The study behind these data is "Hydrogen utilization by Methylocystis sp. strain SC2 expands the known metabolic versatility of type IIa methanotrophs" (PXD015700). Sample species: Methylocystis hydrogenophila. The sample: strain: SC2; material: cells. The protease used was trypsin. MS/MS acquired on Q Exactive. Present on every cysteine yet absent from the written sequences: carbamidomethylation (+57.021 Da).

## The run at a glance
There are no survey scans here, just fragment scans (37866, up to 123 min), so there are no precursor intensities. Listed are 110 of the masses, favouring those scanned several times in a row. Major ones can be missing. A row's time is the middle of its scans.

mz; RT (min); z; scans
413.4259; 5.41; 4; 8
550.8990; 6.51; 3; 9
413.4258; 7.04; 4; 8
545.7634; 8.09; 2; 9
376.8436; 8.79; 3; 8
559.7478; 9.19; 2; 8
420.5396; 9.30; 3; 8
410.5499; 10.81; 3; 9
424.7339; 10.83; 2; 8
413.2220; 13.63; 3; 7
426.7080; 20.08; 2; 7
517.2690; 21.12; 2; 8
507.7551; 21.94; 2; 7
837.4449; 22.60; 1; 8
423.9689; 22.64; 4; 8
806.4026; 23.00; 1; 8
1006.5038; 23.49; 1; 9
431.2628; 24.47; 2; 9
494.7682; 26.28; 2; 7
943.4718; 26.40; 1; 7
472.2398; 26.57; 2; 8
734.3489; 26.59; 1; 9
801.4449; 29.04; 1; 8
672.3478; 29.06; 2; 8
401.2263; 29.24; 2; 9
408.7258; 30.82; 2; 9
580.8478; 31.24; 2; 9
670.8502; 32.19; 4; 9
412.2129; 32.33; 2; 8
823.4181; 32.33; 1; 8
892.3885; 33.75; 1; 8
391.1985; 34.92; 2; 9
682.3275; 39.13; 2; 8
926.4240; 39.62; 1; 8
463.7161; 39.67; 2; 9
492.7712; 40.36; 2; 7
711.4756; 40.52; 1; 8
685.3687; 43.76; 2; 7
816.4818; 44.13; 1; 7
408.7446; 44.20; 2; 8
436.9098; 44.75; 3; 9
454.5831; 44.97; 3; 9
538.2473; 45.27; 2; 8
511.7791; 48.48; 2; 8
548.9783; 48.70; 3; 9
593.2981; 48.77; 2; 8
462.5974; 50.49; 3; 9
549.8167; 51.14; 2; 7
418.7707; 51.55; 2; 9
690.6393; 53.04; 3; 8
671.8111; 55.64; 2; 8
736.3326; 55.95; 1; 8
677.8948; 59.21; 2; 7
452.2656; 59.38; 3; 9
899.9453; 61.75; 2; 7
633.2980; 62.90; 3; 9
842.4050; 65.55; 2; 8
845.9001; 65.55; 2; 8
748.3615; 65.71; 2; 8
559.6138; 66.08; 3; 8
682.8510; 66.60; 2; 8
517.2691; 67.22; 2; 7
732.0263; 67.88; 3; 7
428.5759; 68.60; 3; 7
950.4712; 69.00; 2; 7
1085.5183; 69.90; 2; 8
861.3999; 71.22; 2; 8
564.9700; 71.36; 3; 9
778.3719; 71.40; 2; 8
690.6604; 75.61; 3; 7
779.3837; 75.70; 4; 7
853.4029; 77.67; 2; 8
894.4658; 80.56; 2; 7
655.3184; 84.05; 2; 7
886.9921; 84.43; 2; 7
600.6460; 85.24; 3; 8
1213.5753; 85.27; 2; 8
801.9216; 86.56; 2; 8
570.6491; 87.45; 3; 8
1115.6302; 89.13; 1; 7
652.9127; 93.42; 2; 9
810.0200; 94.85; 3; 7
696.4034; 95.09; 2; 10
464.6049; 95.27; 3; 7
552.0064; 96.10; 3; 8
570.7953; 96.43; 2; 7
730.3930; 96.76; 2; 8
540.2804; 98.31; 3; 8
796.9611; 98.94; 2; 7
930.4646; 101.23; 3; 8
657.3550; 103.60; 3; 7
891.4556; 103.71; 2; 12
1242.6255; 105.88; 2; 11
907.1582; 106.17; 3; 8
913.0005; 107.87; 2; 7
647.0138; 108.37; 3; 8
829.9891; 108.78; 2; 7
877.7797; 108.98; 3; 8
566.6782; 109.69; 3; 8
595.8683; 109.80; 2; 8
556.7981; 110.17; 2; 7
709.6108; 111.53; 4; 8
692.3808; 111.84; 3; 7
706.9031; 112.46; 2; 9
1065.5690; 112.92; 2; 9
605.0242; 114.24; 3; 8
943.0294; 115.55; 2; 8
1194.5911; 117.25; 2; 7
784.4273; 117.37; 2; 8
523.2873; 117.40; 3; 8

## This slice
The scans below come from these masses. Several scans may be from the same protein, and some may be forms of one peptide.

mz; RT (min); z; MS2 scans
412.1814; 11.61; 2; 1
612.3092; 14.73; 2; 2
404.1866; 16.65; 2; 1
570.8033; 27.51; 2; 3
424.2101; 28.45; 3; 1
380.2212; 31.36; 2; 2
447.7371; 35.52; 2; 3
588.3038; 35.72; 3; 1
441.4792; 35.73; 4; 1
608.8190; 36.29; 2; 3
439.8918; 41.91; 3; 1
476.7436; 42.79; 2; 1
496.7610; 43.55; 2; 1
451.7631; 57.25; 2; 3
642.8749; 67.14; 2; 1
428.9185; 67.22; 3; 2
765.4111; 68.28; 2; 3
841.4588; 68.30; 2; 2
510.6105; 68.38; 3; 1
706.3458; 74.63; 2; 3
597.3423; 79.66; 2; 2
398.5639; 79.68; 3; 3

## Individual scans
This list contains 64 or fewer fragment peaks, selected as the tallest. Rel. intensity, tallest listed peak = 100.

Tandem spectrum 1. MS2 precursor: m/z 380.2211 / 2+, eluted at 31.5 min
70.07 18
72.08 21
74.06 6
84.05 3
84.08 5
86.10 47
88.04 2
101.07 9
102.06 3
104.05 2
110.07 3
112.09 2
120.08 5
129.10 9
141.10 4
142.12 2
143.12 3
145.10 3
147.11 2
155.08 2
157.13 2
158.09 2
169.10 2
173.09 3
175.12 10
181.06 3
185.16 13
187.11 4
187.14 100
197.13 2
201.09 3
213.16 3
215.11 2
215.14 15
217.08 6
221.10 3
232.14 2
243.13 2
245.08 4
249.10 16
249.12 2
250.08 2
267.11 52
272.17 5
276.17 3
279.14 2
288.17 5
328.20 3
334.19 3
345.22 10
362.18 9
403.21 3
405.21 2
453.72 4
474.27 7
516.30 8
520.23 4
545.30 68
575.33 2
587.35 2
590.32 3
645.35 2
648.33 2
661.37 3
Fragment matches: 74.06: a1+ | 84.05: Imm-E-H2O | 86.10: Imm-L/I | 102.06: Imm-E | 112.09: Imm-R-NH3 | 158.09: y1-NH3+ | 173.09: AE-CO internal | 175.12: y1+ | 187.14: a2+ | 197.13: b2-H2O+ | 201.09: AE internal | 215.11: y2-NH3+ | 215.14: b2+ | 232.14: y2+ | 243.13: EL internal | 328.20: y3-NH3+ | 345.22: y3+ | 474.27: y4+ | 545.30: y5+
Assignment: TIAELGR (confidence 98%)
From: Dihydrolipoyllysine-residue succinyltransferase component of 2-oxoglutarate dehydrogenase complex (odhB, A0ABX6EHD8, Methylocystis rosea)

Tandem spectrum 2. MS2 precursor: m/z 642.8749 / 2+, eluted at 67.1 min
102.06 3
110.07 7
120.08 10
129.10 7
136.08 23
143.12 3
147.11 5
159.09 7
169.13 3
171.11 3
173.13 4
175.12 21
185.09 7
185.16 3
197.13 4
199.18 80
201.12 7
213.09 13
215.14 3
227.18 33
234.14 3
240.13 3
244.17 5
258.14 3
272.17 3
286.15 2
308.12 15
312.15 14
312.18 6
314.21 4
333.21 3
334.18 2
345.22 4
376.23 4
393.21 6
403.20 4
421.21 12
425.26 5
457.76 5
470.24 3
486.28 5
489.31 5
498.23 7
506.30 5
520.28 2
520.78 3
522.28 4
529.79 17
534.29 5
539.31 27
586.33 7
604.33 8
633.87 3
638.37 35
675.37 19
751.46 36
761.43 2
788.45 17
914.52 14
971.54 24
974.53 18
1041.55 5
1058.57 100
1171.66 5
Fragment matches: 110.07: Imm-H | 136.08: Imm-Y | 173.13: LS-CO internal | 175.12: y1+ | 199.18: a2+ | 201.12: LS internal | 227.18: b2+ | 240.13: LSG-H2O internal | 258.14: LSG internal | 308.12: SGY internal | 312.18: y2+ | 314.21: b3+ | 334.18: GYL internal | 376.23: y6++ | 421.21: LSGY internal | 425.26: y3+ | 457.76: y7++ | 486.28: y8++ | 506.30: a5+ | 520.78: y9-H2O++ | 522.28: y4-NH3+ | 529.79: y9++ | 534.29: b5+ | 539.31: y4+ | 586.33: y10++ | 633.87: prec-H2O++ | 638.37: y5+ | 751.46: y6+ | 914.52: y7+ | 971.54: y8+ | 1041.55: y9-NH3+ | 1058.57: y9+ | 1171.66: y10+
Assignment: LLSGYLVNLHR (confidence 99%)
From: Uncharacterized protein (F7D13_16030, A0ABX6EM54, Methylocystis rosea)
Further peaks fit a co-eluting peptide: DPVWIADGVVSK, 2+, precursor 643.34. Ions: 147.11: y1+ | 213.09: b2+ | 234.14: y2+ | 333.21: y3+ | 498.23: b4+ | 604.33: y6+ | 675.37: y7+ | 788.45: y8+ | 974.53: y9+

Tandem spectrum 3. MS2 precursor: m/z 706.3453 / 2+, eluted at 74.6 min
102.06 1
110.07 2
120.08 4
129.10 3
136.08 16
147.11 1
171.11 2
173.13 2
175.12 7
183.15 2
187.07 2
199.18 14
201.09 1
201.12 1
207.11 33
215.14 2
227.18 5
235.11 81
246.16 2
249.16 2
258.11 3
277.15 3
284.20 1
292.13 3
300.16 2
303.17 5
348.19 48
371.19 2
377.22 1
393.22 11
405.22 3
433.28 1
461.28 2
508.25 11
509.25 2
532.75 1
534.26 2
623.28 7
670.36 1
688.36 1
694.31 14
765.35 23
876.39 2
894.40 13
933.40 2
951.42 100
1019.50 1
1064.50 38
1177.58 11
Fragment matches: 102.06: Imm-E | 120.08: Imm-F | 136.08: Imm-Y | 171.11: IG internal | 175.12: y1+ | 187.07: GE internal | 199.18: LI-CO internal | 201.09: EA internal | 207.11: a2+ | 227.18: LI internal | 235.11: b2+ | 246.16: y2+ | 249.16: YL-CO internal | 258.11: GEA internal | 277.15: YL internal | 284.20: LIG internal | 300.16: IGE internal | 348.19: b3+ | 371.19: IGEA internal | 393.22: y3+ | 433.28: a4+ | 461.28: b4+ | 508.25: y4+ | 532.75: y10++ | 623.28: y5+ | 694.31: y6+ | 765.35: y7+ | 876.39: y8-H2O+ | 894.40: y8+ | 933.40: y9-H2O+ | 951.42: y9+ | 1064.50: y10+ | 1177.58: y11+
Assignment: AYLIGEAADDFAR (confidence 99%)
From: UDP-N-acetylmuramoylalanine--D-glutamate ligase (murD, A0ABX6EP50, Methylocystis rosea)

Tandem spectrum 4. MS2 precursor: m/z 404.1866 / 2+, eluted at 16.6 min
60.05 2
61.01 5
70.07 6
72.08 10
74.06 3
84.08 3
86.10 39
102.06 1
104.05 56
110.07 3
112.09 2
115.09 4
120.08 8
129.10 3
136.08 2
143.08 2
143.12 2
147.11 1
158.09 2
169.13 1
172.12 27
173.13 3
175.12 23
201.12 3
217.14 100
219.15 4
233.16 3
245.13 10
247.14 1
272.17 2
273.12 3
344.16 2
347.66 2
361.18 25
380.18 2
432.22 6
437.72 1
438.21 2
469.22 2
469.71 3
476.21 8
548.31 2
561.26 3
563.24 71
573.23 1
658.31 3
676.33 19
Fragment matches: 60.05: Imm-S | 86.10: Imm-L/I | 104.05: Imm-M | 112.09: Imm-R-NH3 | 158.09: y1-NH3+ | 173.13: LS-CO internal | 175.12: y1+ | 201.12: LS internal | 217.14: a2+ | 245.13: b2+ | 273.12: y2-NH3+ | 344.16: y3-NH3+ | 361.18: y3+ | 476.21: y4+ | 563.24: y5+ | 658.31: y6-H2O+ | 676.33: y6+
Assignment: MLSDADR (confidence 98%)
From: NADH-quinone oxidoreductase subunit F (nuoF, A0ABX6EIA7, Methylocystis rosea)

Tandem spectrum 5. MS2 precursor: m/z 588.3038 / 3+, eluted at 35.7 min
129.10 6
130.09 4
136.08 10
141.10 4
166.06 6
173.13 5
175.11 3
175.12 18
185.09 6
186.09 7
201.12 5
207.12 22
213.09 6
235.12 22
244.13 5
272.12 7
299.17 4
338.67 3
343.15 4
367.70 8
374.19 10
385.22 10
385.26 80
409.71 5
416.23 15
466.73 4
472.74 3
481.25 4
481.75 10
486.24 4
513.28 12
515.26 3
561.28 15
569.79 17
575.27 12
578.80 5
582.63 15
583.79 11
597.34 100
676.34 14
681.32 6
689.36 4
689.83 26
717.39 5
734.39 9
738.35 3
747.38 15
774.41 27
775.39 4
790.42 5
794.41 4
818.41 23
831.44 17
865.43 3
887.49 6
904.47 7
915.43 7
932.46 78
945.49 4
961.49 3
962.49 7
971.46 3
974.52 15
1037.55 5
Fragment matches: 136.08: Imm-Y | 175.12: y1+ | 185.09: PD-CO internal | 186.09: AN internal | 207.12: PH-CO internal | 213.09: PD internal | 235.12: PH internal | 299.17: y5++ | 338.67: b5++ | 367.70: y6++ | 374.19: b6++ | 385.22: b3+ | 385.26: y3+ | 409.71: b7++ | 416.23: y7++ | 466.73: b8++ | 513.28: b4+ | 515.26: b9++ | 575.27: b10-NH3++ | 582.63: prec-NH3+++ | 583.79: b10++ | 597.34: y5+ | 676.34: b5+ | 681.32: b12-NH3++ | 689.83: b12++ | 734.39: y6+ | 738.35: b13++ | 747.38: b6+ | 790.42: a7+ | 818.41: b7+ | 831.44: y7+ | 904.47: a8+ | 915.43: b8-NH3+ | 932.46: b8+ | 945.49: y8+
Assignment: RIDQYAANPHPDPIR (confidence 99%)
From: NADH-quinone oxidoreductase subunit F (nuoF, A0ABX6EIA7, Methylocystis rosea)

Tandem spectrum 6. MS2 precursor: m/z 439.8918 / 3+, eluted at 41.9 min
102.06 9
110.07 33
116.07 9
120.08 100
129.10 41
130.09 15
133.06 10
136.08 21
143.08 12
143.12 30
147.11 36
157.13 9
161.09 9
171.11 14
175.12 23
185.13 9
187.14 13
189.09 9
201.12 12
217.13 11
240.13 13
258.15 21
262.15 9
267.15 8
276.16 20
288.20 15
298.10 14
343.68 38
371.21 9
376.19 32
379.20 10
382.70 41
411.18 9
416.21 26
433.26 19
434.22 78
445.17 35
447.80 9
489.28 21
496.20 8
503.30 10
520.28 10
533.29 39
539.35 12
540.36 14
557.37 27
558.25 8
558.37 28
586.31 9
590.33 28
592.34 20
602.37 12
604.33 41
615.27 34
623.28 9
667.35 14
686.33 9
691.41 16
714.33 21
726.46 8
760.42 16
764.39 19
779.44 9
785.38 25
Fragment matches: 102.06: Imm-E | 110.07: Imm-H | 120.08: Imm-F | 129.10: y1-H2O+ | 130.09: y1-NH3+ | 143.12: IG-CO internal | 147.11: y1+ | 171.11: IG internal | 258.15: y2-H2O+ | 267.15: y5++ | 276.16: y2+ | 298.10: CH internal | 411.18: CHI internal | 416.21: y4-H2O+ | 434.22: y4+ | 445.17: b3+ | 533.29: y5+ | 558.25: b4+ | 604.33: y6+ | 615.27: b5+ | 714.33: b6+ | 760.42: y8+ | 785.38: b7+
Assignment: FCHIGVAVGTEK (confidence 99%)
From: a variant or close relative of Dihydrolipoyllysine-residue succinyltransferase component of 2-oxoglutarate dehydrogenase complex (odhB, A0ABX6EHD8, Methylocystis rosea)

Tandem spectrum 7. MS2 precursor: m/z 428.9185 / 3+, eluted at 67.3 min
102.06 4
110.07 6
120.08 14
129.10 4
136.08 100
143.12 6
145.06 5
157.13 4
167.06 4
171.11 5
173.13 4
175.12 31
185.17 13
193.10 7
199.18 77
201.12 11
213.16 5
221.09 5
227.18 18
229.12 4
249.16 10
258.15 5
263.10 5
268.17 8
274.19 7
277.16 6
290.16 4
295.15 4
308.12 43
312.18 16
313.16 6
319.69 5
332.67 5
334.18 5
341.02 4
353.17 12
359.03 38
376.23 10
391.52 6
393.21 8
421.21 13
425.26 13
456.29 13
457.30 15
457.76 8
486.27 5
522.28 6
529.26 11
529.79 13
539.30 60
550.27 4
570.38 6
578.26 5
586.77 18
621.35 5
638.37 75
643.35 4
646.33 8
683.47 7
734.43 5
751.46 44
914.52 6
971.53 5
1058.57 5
Same neutral mass as scan 2, in a different charge state and at about the same time. Recurring here: that scan's y6+, y6++, y7+, y7++, y8+, y8++, y9+ and y9++.
Fragment matches: 110.07: Imm-H | 136.08: Imm-Y | 145.06: SG internal | 173.13: LS-CO internal | 175.12: y1+ | 185.17: LV-CO internal | 193.10: GY-CO internal | 199.18: a2+ | 201.12: LS internal | 213.16: LV internal | 221.09: GY internal | 227.18: b2+ | 249.16: YL-CO internal | 258.15: LSG internal | 277.16: YL internal | 295.15: y2-NH3+ | 308.12: SGY internal | 312.18: y2+ | 319.69: y5++ | 334.18: GYL internal | 376.23: y6++ | 421.21: LSGY internal | 425.26: y3+ | 457.76: y7++ | 486.27: y8++ | 522.28: y4-NH3+ | 529.79: y9++ | 539.30: y4+ | 621.35: y5-NH3+ | 638.37: y5+ | 734.43: y6-NH3+ | 751.46: y6+ | 914.52: y7+ | 971.53: y8+ | 1058.57: y9+
Assignment: LLSGYLVNLHR (confidence 99%)
From: Uncharacterized protein (F7D13_16030, A0ABX6EM54, Methylocystis rosea)

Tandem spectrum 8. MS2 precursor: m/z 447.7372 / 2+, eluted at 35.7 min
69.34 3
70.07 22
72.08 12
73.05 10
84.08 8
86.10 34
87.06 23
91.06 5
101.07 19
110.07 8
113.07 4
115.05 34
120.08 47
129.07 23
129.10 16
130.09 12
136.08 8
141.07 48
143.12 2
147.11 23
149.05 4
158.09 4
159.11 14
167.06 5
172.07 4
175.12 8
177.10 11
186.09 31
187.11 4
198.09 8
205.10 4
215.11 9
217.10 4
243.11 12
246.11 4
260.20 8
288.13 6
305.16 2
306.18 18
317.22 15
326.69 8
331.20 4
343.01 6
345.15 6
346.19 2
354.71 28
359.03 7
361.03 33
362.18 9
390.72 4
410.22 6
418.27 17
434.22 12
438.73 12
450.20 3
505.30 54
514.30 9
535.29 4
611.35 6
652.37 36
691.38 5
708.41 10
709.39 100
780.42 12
Fragment matches: 84.08: Imm-K-NH3 | 86.10: Imm-L/I | 87.06: a2+ | 101.07: GA-CO internal | 115.05: b2+ | 120.08: Imm-F | 129.07: GA internal | 129.10: y1-H2O+ | 130.09: y1-NH3+ | 147.11: y1+ | 158.09: a3+ | 177.10: GF-CO internal | 186.09: b3+ | 205.10: GF internal | 215.11: a4+ | 243.11: b4+ | 246.11: STG internal | 260.20: y2+ | 317.22: y3+ | 326.69: y6++ | 346.19: y7-H2O++ | 390.72: y8++ | 410.22: y9-H2O++ | 418.27: y4+ | 438.73: prec-H2O++ | 505.30: y5+ | 652.37: y6+ | 691.38: y7-H2O+ | 709.39: y7+ | 780.42: y8+
Assignment: GGAGFSTGLK (confidence 99%)
From: NADH-quinone oxidoreductase subunit F (nuoF, A0ABX6EIA7, Methylocystis rosea)

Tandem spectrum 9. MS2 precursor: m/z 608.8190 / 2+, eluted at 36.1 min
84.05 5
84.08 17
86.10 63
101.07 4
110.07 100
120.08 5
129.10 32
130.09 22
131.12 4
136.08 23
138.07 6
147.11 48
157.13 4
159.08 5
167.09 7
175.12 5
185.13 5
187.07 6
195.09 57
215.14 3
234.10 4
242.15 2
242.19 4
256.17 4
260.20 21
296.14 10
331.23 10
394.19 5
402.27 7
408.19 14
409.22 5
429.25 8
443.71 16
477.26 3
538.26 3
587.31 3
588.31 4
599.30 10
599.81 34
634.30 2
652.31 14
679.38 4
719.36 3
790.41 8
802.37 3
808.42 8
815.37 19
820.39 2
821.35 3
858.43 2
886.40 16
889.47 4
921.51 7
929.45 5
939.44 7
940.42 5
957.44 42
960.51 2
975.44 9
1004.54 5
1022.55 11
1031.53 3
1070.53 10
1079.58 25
Fragment matches: 84.05: Imm-E-H2O | 84.08: Imm-K-NH3 | 86.10: Imm-L/I | 110.07: Imm-H | 129.10: y1-H2O+ | 130.09: y1-NH3+ | 136.08: Imm-Y | 147.11: y1+ | 157.13: AI-CO internal | 159.08: GT internal | 167.09: a2+ | 185.13: AI internal | 195.09: b2+ | 215.14: TI internal | 242.19: y2-H2O+ | 256.17: AAI internal | 260.20: y2+ | 296.14: b3+ | 331.23: y3+ | 402.27: y4+ | 408.19: b7++ | 409.22: b4+ | 443.71: b8++ | 538.26: b5+ | 599.81: prec-H2O++ | 634.30: b6-H2O+ | 652.31: b6+ | 679.38: y6+ | 790.41: y7-H2O+ | 808.42: y7+ | 815.37: b7+ | 886.40: b8+ | 921.51: y8+ | 929.45: a9+ | 939.44: b9-H2O+ | 940.42: b9-NH3+ | 957.44: b9+ | 1004.54: y9-H2O+ | 1022.55: y9+ | 1070.53: b10+ | 1079.58: y10+
Assignment: HGTIENYAAIK (confidence 99%)
From: UDP-N-acetylmuramoylalanine--D-glutamate ligase (murD, A0ABX6EP50, Methylocystis rosea)

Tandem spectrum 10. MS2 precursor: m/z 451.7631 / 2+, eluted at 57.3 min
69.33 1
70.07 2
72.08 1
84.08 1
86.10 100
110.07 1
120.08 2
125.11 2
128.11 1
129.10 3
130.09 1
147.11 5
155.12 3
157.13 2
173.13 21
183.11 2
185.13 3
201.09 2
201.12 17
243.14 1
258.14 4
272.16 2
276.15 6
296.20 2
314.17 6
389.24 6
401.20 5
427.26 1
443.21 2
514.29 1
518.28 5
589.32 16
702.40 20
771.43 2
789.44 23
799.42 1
Fragment matches: 84.08: Imm-K-NH3 | 86.10: Imm-L/I | 129.10: y1-H2O+ | 130.09: y1-NH3+ | 147.11: y1+ | 157.13: LA-CO internal | 173.13: a2+ | 183.11: b2-H2O+ | 185.13: LA internal | 201.09: AE internal | 201.12: b2+ | 243.14: EI internal | 258.14: y2-H2O+ | 272.16: SLA internal | 276.15: y2+ | 296.20: b3-H2O+ | 314.17: LAE internal | 389.24: y3+ | 401.20: SLAE internal | 427.26: LAEI internal | 443.21: AEIE internal | 514.29: b5+ | 518.28: y4+ | 589.32: y5+ | 702.40: y6+ | 771.43: y7-H2O+ | 789.44: y7+
Assignment: LSLAEIEK (confidence 99%)
From: Dihydrolipoyllysine-residue succinyltransferase component of 2-oxoglutarate dehydrogenase complex (odhB, A0ABX6EHD8, Methylocystis rosea)

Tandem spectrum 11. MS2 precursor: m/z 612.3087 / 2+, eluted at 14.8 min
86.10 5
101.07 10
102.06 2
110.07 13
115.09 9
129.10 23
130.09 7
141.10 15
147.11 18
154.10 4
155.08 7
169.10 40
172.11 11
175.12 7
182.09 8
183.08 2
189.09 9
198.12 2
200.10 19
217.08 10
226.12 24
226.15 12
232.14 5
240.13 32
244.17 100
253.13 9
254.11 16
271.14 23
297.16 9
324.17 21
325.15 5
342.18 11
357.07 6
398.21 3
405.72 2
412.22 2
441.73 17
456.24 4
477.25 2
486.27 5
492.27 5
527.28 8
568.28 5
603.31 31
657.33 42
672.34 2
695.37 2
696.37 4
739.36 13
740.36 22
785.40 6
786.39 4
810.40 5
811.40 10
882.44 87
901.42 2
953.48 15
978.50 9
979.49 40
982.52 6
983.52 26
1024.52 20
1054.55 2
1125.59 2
Fragment matches: 101.07: a1+ | 102.06: Imm-E | 141.10: AP-CO internal | 169.10: AP internal | 172.11: a2+ | 175.12: y1+ | 182.09: b2-H2O+ | 183.08: b2-NH3+ | 198.12: PQ-CO internal | 200.10: b2+ | 226.12: PQ internal | 232.14: y2+ | 240.13: AAP internal | 253.13: b3-H2O+ | 254.11: b3-NH3+ | 271.14: b3+ | 297.16: APQ internal | 324.17: b4-H2O+ | 325.15: b4-NH3+ | 342.18: b4+ | 441.73: y8++ | 477.25: y9++ | 603.31: prec-H2O++ | 657.33: y6+ | 785.40: y7+ | 882.44: y8+ | 953.48: y9+ | 1024.52: y10+
Assignment: QAAAPQPAQEGR (confidence 99%)
From: Dihydrolipoyllysine-residue succinyltransferase component of 2-oxoglutarate dehydrogenase complex (odhB, A0ABX6EHD8, Methylocystis rosea)

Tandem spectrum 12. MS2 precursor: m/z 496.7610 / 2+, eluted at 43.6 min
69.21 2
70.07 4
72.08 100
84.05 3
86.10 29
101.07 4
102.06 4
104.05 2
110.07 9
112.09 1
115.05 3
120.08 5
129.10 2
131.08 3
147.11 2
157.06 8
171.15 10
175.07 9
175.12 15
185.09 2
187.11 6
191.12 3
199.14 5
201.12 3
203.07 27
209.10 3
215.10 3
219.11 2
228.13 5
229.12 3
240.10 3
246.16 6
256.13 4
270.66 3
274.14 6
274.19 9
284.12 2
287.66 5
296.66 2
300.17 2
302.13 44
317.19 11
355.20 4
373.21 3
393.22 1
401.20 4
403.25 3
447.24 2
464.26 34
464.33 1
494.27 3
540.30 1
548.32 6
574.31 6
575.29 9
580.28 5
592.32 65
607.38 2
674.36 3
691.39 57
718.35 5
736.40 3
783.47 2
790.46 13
Fragment matches: 72.08: Imm-V | 84.05: Imm-Q-NH3 | 101.07: Imm-Q | 112.09: Imm-R-NH3 | 120.08: Imm-F | 171.15: VV-CO internal | 175.07: a2+ | 175.12: y1+ | 187.11: DV-CO internal | 191.12: FA-CO internal | 199.14: VV internal | 203.07: b2+ | 215.10: DV internal | 219.11: FA internal | 228.13: VQ internal | 246.16: y2+ | 274.14: a3+ | 284.12: b3-H2O+ | 296.66: y5++ | 300.17: y3-NH3+ | 302.13: b3+ | 317.19: y3+ | 373.21: a4+ | 401.20: b4+ | 447.24: y4-NH3+ | 464.26: y4+ | 575.29: y5-NH3+ | 592.32: y5+ | 674.36: y6-NH3+ | 691.39: y6+ | 790.46: y7+
Assignment: SDVVQFAAR (confidence 99%)
From: Dihydrolipoyllysine-residue succinyltransferase component of 2-oxoglutarate dehydrogenase complex (odhB, A0ABX6EHD8, Methylocystis rosea)

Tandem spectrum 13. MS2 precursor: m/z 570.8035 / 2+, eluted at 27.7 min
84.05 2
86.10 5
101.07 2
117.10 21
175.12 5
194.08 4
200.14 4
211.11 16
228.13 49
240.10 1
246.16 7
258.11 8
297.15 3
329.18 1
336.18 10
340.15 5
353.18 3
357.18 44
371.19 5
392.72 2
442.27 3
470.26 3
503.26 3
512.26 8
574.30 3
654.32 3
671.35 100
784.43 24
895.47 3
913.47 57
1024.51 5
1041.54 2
Fragment matches: 84.05: Imm-E-H2O | 86.10: Imm-L/I | 101.07: Imm-Q | 175.12: y1+ | 200.14: a2+ | 211.11: b2-NH3+ | 228.13: b2+ | 240.10: QE-H2O internal | 246.16: y2+ | 258.11: QE internal | 297.15: PAQ internal | 329.18: a3+ | 336.18: y6++ | 340.15: b3-NH3+ | 353.18: QEL-H2O internal | 357.18: b3+ | 371.19: QEL internal | 392.72: y7++ | 442.27: a4+ | 470.26: b4+ | 503.26: y4+ | 512.26: y9-H2O++ | 574.30: y5+ | 654.32: y6-NH3+ | 671.35: y6+ | 784.43: y7+ | 913.47: y8+ | 1024.51: y9-NH3+ | 1041.54: y9+
Assignment: VQELPAQEAR (confidence 99%)
From: Dihydrolipoyllysine-residue succinyltransferase component of 2-oxoglutarate dehydrogenase complex (odhB, A0ABX6EHD8, Methylocystis rosea)

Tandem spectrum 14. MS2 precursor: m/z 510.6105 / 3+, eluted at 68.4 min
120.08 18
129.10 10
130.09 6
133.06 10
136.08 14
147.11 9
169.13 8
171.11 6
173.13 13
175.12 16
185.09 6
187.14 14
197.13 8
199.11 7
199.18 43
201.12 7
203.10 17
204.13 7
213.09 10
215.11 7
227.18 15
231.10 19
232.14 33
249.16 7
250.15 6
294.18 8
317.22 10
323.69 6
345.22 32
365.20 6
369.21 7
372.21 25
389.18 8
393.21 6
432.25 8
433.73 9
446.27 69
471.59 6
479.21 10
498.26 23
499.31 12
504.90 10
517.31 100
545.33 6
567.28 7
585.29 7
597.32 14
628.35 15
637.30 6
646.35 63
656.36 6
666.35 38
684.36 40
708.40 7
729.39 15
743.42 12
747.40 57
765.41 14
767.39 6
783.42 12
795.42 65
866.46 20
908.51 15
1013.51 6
Fragment matches: 169.13: a2+ | 171.11: LG internal | 173.13: VT-CO internal | 175.12: y1+ | 197.13: b2+ | 199.11: PT internal | 201.12: VT internal | 203.10: TE-CO internal | 213.09: TE-H2O internal | 215.11: y2-NH3+ | 231.10: TE internal | 232.14: y2+ | 250.15: y5-H2O++ | 345.22: y3+ | 365.20: y7-H2O++ | 369.21: PTLG internal | 446.27: y4+ | 498.26: PTLGE internal | 517.31: y5+ | 585.29: PTLGES internal | 597.32: b6+ | 628.35: y6-H2O+ | 646.35: y6+ | 656.36: a7+ | 666.35: b7-H2O+ | 684.36: b7+ | 729.39: y7-H2O+ | 747.40: y7+ | 765.41: b8-H2O+ | 783.42: b8+ | 866.46: b9-H2O+ | 1013.51: b10+
Assignment: VPTLGESVTEATIGR (confidence 98%)
From: Dihydrolipoyllysine-residue succinyltransferase component of 2-oxoglutarate dehydrogenase complex (odhB, A0ABX6EHD8, Methylocystis rosea)
Further peaks fit a co-eluting peptide: ILSYIDIGK, 2+, precursor 511.30. Ions: 147.11: y1+ | 204.13: y2+ | 227.18: b2+ | 317.22: y3+ | 432.25: y4+ | 545.33: y5+ | 708.40: y6+ | 795.42: y7+ | 908.51: y8+

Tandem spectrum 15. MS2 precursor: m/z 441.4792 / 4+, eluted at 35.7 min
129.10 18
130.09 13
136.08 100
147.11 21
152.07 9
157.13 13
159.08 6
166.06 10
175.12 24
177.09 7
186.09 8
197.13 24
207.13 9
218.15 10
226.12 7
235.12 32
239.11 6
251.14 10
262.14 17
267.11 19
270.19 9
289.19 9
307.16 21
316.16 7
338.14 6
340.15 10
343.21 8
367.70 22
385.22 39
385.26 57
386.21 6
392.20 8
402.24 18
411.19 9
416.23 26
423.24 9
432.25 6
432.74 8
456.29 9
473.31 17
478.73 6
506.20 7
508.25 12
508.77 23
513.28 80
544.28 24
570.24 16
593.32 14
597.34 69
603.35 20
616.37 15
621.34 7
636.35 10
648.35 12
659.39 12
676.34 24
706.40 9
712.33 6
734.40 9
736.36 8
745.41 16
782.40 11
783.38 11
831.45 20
Same neutral mass as scan 5, at another charge and at about the same time. Recurring here: that scan's b5+, y1+, y3+, y5+, y6+, y6++, y7+ and y7++.
Fragment matches: 136.08: Imm-Y | 175.12: y1+ | 186.09: AN internal | 207.13: PH-CO internal | 235.12: PH internal | 270.19: b2+ | 367.70: y6++ | 385.22: b3+ | 385.26: y3+ | 416.23: y7++ | 508.77: y9++ | 513.28: b4+ | 544.28: y10++ | 597.34: y5+ | 648.35: a5+ | 676.34: b5+ | 734.40: y6+ | 831.45: y7+
Assignment: RIDQYAANPHPDPIR (confidence 99%)
From: NADH-quinone oxidoreductase subunit F (nuoF, A0ABX6EIA7, Methylocystis rosea)

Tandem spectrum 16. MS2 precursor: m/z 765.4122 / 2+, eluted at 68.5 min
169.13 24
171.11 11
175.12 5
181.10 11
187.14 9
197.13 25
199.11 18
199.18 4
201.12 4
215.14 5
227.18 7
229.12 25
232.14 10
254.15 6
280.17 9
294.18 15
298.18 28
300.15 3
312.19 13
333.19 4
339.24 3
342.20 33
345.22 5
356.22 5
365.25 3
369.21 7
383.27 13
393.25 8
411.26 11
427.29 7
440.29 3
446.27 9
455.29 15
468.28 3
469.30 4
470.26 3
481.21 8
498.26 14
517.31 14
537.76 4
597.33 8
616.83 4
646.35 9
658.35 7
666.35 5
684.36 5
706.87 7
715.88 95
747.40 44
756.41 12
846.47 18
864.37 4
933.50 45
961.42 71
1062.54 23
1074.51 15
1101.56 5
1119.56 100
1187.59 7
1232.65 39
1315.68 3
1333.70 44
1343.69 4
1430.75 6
The same neutral mass as scan 14, at another charge and at about the same time. Recurring here: scan 14's b7+, y1+, y2+, y3+, y4+, y5+, y6+ and y7+.
Fragment matches: 169.13: a2+ | 171.11: LG internal | 175.12: y1+ | 181.10: PT-H2O internal | 187.14: TL-CO internal | 197.13: b2+ | 199.11: PT internal | 201.12: VT internal | 215.14: TL internal | 232.14: y2+ | 280.17: b3-H2O+ | 294.18: PTL-H2O internal | 298.18: b3+ | 300.15: LGE internal | 312.19: PTL internal | 345.22: y3+ | 369.21: PTLG internal | 383.27: a4+ | 393.25: b4-H2O+ | 411.26: b4+ | 440.29: a5+ | 446.27: y4+ | 468.28: b5+ | 498.26: PTLGE internal | 517.31: y5+ | 597.33: b6+ | 616.83: y12++ | 646.35: y6+ | 658.35: y13-H2O++ | 666.35: b7-H2O+ | 684.36: b7+ | 706.87: y14-H2O++ | 715.88: y14++ | 747.40: y7+ | 756.41: prec-H2O++ | 846.47: y8+ | 933.50: y9+ | 1062.54: y10+ | 1101.56: y11-H2O+ | 1119.56: y11+ | 1232.65: y12+ | 1315.68: y13-H2O+ | 1333.70: y13+ | 1430.75: y14+
Assignment: VPTLGESVTEATIGR (confidence 99%)
From: Dihydrolipoyllysine-residue succinyltransferase component of 2-oxoglutarate dehydrogenase complex (odhB, A0ABX6EHD8, Methylocystis rosea)

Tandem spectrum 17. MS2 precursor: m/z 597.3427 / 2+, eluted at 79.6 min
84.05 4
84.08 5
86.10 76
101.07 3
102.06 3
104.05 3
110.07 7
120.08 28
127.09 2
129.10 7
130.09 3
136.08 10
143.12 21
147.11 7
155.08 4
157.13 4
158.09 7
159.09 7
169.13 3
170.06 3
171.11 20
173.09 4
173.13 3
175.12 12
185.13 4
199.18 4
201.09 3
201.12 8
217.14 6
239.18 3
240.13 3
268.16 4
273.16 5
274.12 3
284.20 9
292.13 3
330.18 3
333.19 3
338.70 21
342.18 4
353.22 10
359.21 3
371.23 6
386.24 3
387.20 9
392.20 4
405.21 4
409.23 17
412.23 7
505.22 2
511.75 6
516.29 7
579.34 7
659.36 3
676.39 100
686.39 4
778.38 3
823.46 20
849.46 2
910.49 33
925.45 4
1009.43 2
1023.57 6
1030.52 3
Fragment matches: 86.10: Imm-L/I | 110.07: Imm-H | 120.08: Imm-F | 127.09: PG-CO internal | 143.12: a2+ | 155.08: PG internal | 158.09: y1-NH3+ | 171.11: b2+ | 173.13: LS-CO internal | 175.12: y1+ | 201.12: LS internal | 268.16: PGL internal | 284.20: b3+ | 330.18: y6-NH3++ | 338.70: y6++ | 353.22: b4-H2O+ | 371.23: b4+ | 392.20: y3-NH3+ | 409.23: y3+ | 412.23: y7++ | 579.34: y5+ | 659.36: y6-NH3+ | 676.39: y6+ | 823.46: y7+ | 910.49: y8+ | 1023.57: y9+
Assignment: GLLSFPGLPHR (confidence 99%)
From: UDP-N-acetylmuramoylalanine--D-glutamate ligase (murD, A0ABX6EP50, Methylocystis rosea)

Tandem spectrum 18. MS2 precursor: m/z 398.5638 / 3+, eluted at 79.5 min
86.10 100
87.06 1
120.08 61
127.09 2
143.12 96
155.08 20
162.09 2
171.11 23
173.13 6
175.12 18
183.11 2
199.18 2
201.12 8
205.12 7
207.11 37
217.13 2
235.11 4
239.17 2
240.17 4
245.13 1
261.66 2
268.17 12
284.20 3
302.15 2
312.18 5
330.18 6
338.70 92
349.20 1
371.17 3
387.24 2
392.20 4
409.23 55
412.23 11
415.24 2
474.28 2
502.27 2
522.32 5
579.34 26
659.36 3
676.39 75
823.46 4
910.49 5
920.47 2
Same neutral mass as scan 17, at another charge and at about the same time. Recurring here: scan 17's y1+, y3+, y5+, y6+, y6++, y7+, y7++ and y8+.
Fragment matches: 86.10: Imm-L/I | 120.08: Imm-F | 127.09: PG-CO internal | 143.12: a2+ | 155.08: PG internal | 171.11: b2+ | 173.13: LS-CO internal | 175.12: y1+ | 183.11: LS-H2O internal | 201.12: LS internal | 205.12: y3++ | 207.11: SF-CO internal | 217.13: FP-CO internal | 235.11: SF internal | 245.13: FP internal | 261.66: y4++ | 268.17: PGL internal | 284.20: b3+ | 302.15: FPG internal | 312.18: y2+ | 330.18: y6-NH3++ | 338.70: y6++ | 392.20: y3-NH3+ | 409.23: y3+ | 412.23: y7++ | 415.24: FPGL internal | 502.27: PGLPH internal | 522.32: y4+ | 579.34: y5+ | 659.36: y6-NH3+ | 676.39: y6+ | 823.46: y7+ | 910.49: y8+
Assignment: GLLSFPGLPHR (confidence 99%)
From: UDP-N-acetylmuramoylalanine--D-glutamate ligase (murD, A0ABX6EP50, Methylocystis rosea)

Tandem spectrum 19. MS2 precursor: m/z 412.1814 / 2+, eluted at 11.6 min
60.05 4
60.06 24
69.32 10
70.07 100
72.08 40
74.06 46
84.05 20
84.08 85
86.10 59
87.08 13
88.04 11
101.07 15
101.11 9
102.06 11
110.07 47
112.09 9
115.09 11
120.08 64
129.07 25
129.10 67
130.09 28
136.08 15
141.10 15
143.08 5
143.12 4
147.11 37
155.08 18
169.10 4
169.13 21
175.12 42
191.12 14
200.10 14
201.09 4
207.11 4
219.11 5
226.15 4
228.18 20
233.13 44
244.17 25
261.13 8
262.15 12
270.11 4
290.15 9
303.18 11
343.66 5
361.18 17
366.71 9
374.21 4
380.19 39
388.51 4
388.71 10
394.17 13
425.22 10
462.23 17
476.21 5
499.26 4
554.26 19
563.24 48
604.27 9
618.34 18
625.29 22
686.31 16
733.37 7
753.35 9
Against scan 4, the neutral mass is about 15.99 Da heavier. Shared peaks include that scan's y1+, y3+, y4+ and y5+. Moved by the same mass: scan 4's b2+ to 261.13.
Fragment matches: 60.05: Imm-S | 86.10: Imm-L/I | 88.04: Imm-D | 112.09: Imm-R-NH3 | 175.12: y1+ | 233.13: a2+ | 261.13: b2+ | 290.15: y2+ | 361.18: y3+ | 380.19: prec-CH4SO++ | 476.21: y4+ | 563.24: y5+
Assignment: M[Oxidation]LSDADR (confidence 90%)
From: NADH-quinone oxidoreductase subunit F (nuoF, A0ABX6EIA7, Methylocystis rosea)

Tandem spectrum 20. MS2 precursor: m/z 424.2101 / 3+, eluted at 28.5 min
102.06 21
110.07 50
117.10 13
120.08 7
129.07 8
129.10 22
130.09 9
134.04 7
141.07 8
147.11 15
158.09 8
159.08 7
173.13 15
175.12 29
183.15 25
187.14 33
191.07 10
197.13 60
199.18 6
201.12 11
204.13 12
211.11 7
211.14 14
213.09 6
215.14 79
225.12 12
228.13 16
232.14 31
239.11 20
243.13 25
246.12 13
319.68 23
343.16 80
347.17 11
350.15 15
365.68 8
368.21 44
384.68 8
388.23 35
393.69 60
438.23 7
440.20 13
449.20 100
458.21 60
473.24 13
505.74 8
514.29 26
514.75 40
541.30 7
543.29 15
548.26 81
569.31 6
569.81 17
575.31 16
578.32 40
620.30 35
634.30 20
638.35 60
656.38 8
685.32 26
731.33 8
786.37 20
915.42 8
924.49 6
Fragment matches: 102.06: a1+ | 110.07: Imm-H | 158.09: y1-NH3+ | 175.12: y1+ | 215.14: a2+ | 225.12: b2-H2O+ | 239.11: TH internal | 243.13: b2+ | 343.16: y6++ | 384.68: y7-H2O++ | 388.23: y4+ | 393.69: y7++ | 449.20: y8-H2O++ | 458.21: y8++ | 505.74: y9-H2O++ | 514.75: y9++ | 548.26: y5+ | 685.32: y6+ | 786.37: y7+ | 915.42: y8+
Assignment: ELIETHCGGVR (confidence 99%)
From: NADH-quinone oxidoreductase subunit F (nuoF, A0ABX6EIA7, Methylocystis rosea)

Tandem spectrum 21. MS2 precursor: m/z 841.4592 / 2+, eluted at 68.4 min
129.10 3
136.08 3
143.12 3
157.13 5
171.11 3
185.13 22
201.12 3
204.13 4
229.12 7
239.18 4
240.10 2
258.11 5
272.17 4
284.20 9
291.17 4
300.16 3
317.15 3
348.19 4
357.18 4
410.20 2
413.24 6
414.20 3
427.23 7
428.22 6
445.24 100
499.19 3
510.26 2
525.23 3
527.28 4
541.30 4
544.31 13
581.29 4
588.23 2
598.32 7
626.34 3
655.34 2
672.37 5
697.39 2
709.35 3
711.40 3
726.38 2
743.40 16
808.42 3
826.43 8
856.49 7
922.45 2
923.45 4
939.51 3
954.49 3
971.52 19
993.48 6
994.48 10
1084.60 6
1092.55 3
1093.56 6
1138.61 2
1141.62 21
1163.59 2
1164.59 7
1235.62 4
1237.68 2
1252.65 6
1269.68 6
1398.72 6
Fragment matches: 129.10: y1-H2O+ | 143.12: AV-CO internal | 157.13: a2+ | 171.11: AV internal | 185.13: b2+ | 201.12: VE-CO internal | 204.13: y2+ | 229.12: VE internal | 240.10: EQ-H2O internal | 258.11: EQ internal | 284.20: b3+ | 291.17: y3+ | 300.16: AVE internal | 348.19: y4+ | 357.18: VEQ internal | 413.24: b4+ | 414.20: VEQG internal | 427.23: y5-H2O+ | 428.22: y5-NH3+ | 445.24: y5+ | 527.28: y6-NH3+ | 541.30: b5+ | 544.31: y6+ | 581.29: b6-NH3+ | 598.32: b6+ | 626.34: y13-H2O++ | 655.34: y7-NH3+ | 672.37: y7+ | 711.40: b7+ | 726.38: y8-NH3+ | 743.40: y8+ | 808.42: b8-H2O+ | 826.43: b8+ | 856.49: y9+ | 939.51: b9+ | 954.49: y10-NH3+ | 971.52: y10+ | 1084.60: y11+ | 1138.61: b11+ | 1141.62: y12+ | 1237.68: b12+ | 1252.65: y13-NH3+ | 1269.68: y13+ | 1398.72: y14+
Assignment: IAVEQGIDIAQVPGSGK (confidence 99%)
From: Dihydrolipoyllysine-residue succinyltransferase component of 2-oxoglutarate dehydrogenase complex (odhB, A0ABX6EHD8, Methylocystis rosea)

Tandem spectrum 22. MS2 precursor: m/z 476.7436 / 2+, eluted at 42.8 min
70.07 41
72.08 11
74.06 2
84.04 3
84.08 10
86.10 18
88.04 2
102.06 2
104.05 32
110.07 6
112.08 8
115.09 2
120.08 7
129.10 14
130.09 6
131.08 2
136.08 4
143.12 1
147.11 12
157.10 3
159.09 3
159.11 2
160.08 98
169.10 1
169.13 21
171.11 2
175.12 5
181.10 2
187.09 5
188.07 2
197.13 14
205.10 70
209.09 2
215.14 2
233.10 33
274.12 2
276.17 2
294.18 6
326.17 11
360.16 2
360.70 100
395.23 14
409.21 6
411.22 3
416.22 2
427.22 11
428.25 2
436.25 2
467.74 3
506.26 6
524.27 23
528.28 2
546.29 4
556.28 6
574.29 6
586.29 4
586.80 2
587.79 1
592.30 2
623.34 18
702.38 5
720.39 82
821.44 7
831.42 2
Fragment matches: 70.07: Imm-P | 72.08: Imm-V | 74.06: Imm-T | 84.04: Imm-E-H2O | 84.08: Imm-K-NH3 | 102.06: Imm-E | 104.05: Imm-M | 120.08: Imm-F | 129.10: y1-H2O+ | 130.09: y1-NH3+ | 147.11: y1+ | 169.13: PV-CO internal | 197.13: PV internal | 205.10: a2+ | 233.10: b2+ | 276.17: y2-H2O+ | 294.18: y2+ | 326.17: PVE internal | 360.70: y6++ | 395.23: y3+ | 411.22: y7++ | 427.22: TPVE internal | 467.74: prec-H2O++ | 506.26: y4-H2O+ | 524.27: y4+ | 574.29: PVETF internal | 623.34: y5+ | 702.38: y6-H2O+ | 720.39: y6+ | 821.44: y7+
Assignment: MTPVETFK (confidence 99%)
From: UDP-N-acetylmuramoylalanine--D-glutamate ligase (murD, A0ABX6EP50, Methylocystis rosea)

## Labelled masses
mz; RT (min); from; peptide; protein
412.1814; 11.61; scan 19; M[Oxidation]LSDADR; nuoF
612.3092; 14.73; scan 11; QAAAPQPAQEGR; odhB
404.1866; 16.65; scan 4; MLSDADR; nuoF
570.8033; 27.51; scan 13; VQELPAQEAR; odhB
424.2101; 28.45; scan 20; ELIETHCGGVR; nuoF
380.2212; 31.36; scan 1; TIAELGR; odhB
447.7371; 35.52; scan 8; GGAGFSTGLK; nuoF
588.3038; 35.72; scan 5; RIDQYAANPHPDPIR; nuoF
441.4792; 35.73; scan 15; RIDQYAANPHPDPIR; nuoF
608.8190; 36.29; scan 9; HGTIENYAAIK; murD
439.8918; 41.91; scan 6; FCHIGVAVGTEK; a variant or close relative of odhB
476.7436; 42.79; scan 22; MTPVETFK; murD
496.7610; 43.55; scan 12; SDVVQFAAR; odhB
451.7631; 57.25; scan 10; LSLAEIEK; odhB
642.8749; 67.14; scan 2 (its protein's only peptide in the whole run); LLSGYLVNLHR; Uncharacterized protein (A0ABX6EM54) (rests on one peptide)
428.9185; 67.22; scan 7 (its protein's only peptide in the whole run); LLSGYLVNLHR; Uncharacterized protein (A0ABX6EM54) (rests on one peptide)
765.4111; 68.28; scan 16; VPTLGESVTEATIGR; odhB
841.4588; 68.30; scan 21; IAVEQGIDIAQVPGSGK; odhB
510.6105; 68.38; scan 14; VPTLGESVTEATIGR; odhB
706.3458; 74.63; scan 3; AYLIGEAADDFAR; murD
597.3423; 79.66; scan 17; GLLSFPGLPHR; murD
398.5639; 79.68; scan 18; GLLSFPGLPHR; murD

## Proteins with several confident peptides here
- Scans 1, 6, 10, 11, 12, 13, 14, 16 and 21: 8 peptides of Dihydrolipoyllysine-residue succinyltransferase component of 2-oxoglutarate dehydrogenase complex (odhB, A0ABX6EHD8, Methylocystis rosea) or of its close relatives.
- Scans 3, 9, 17, 18 and 22: 4 peptides of UDP-N-acetylmuramoylalanine--D-glutamate ligase (murD, A0ABX6EP50, Methylocystis rosea). These scans cover residues 1-8, 198-208, 317-327 and 387-399 of its 475 residues.
- Scans 4, 5, 8, 15, 19 and 20: 4 peptides of NADH-quinone oxidoreductase subunit F (nuoF, A0ABX6EIA7, Methylocystis rosea). These scans cover residues 1-7, 56-65, 265-275 and 416-430 of its 434 residues.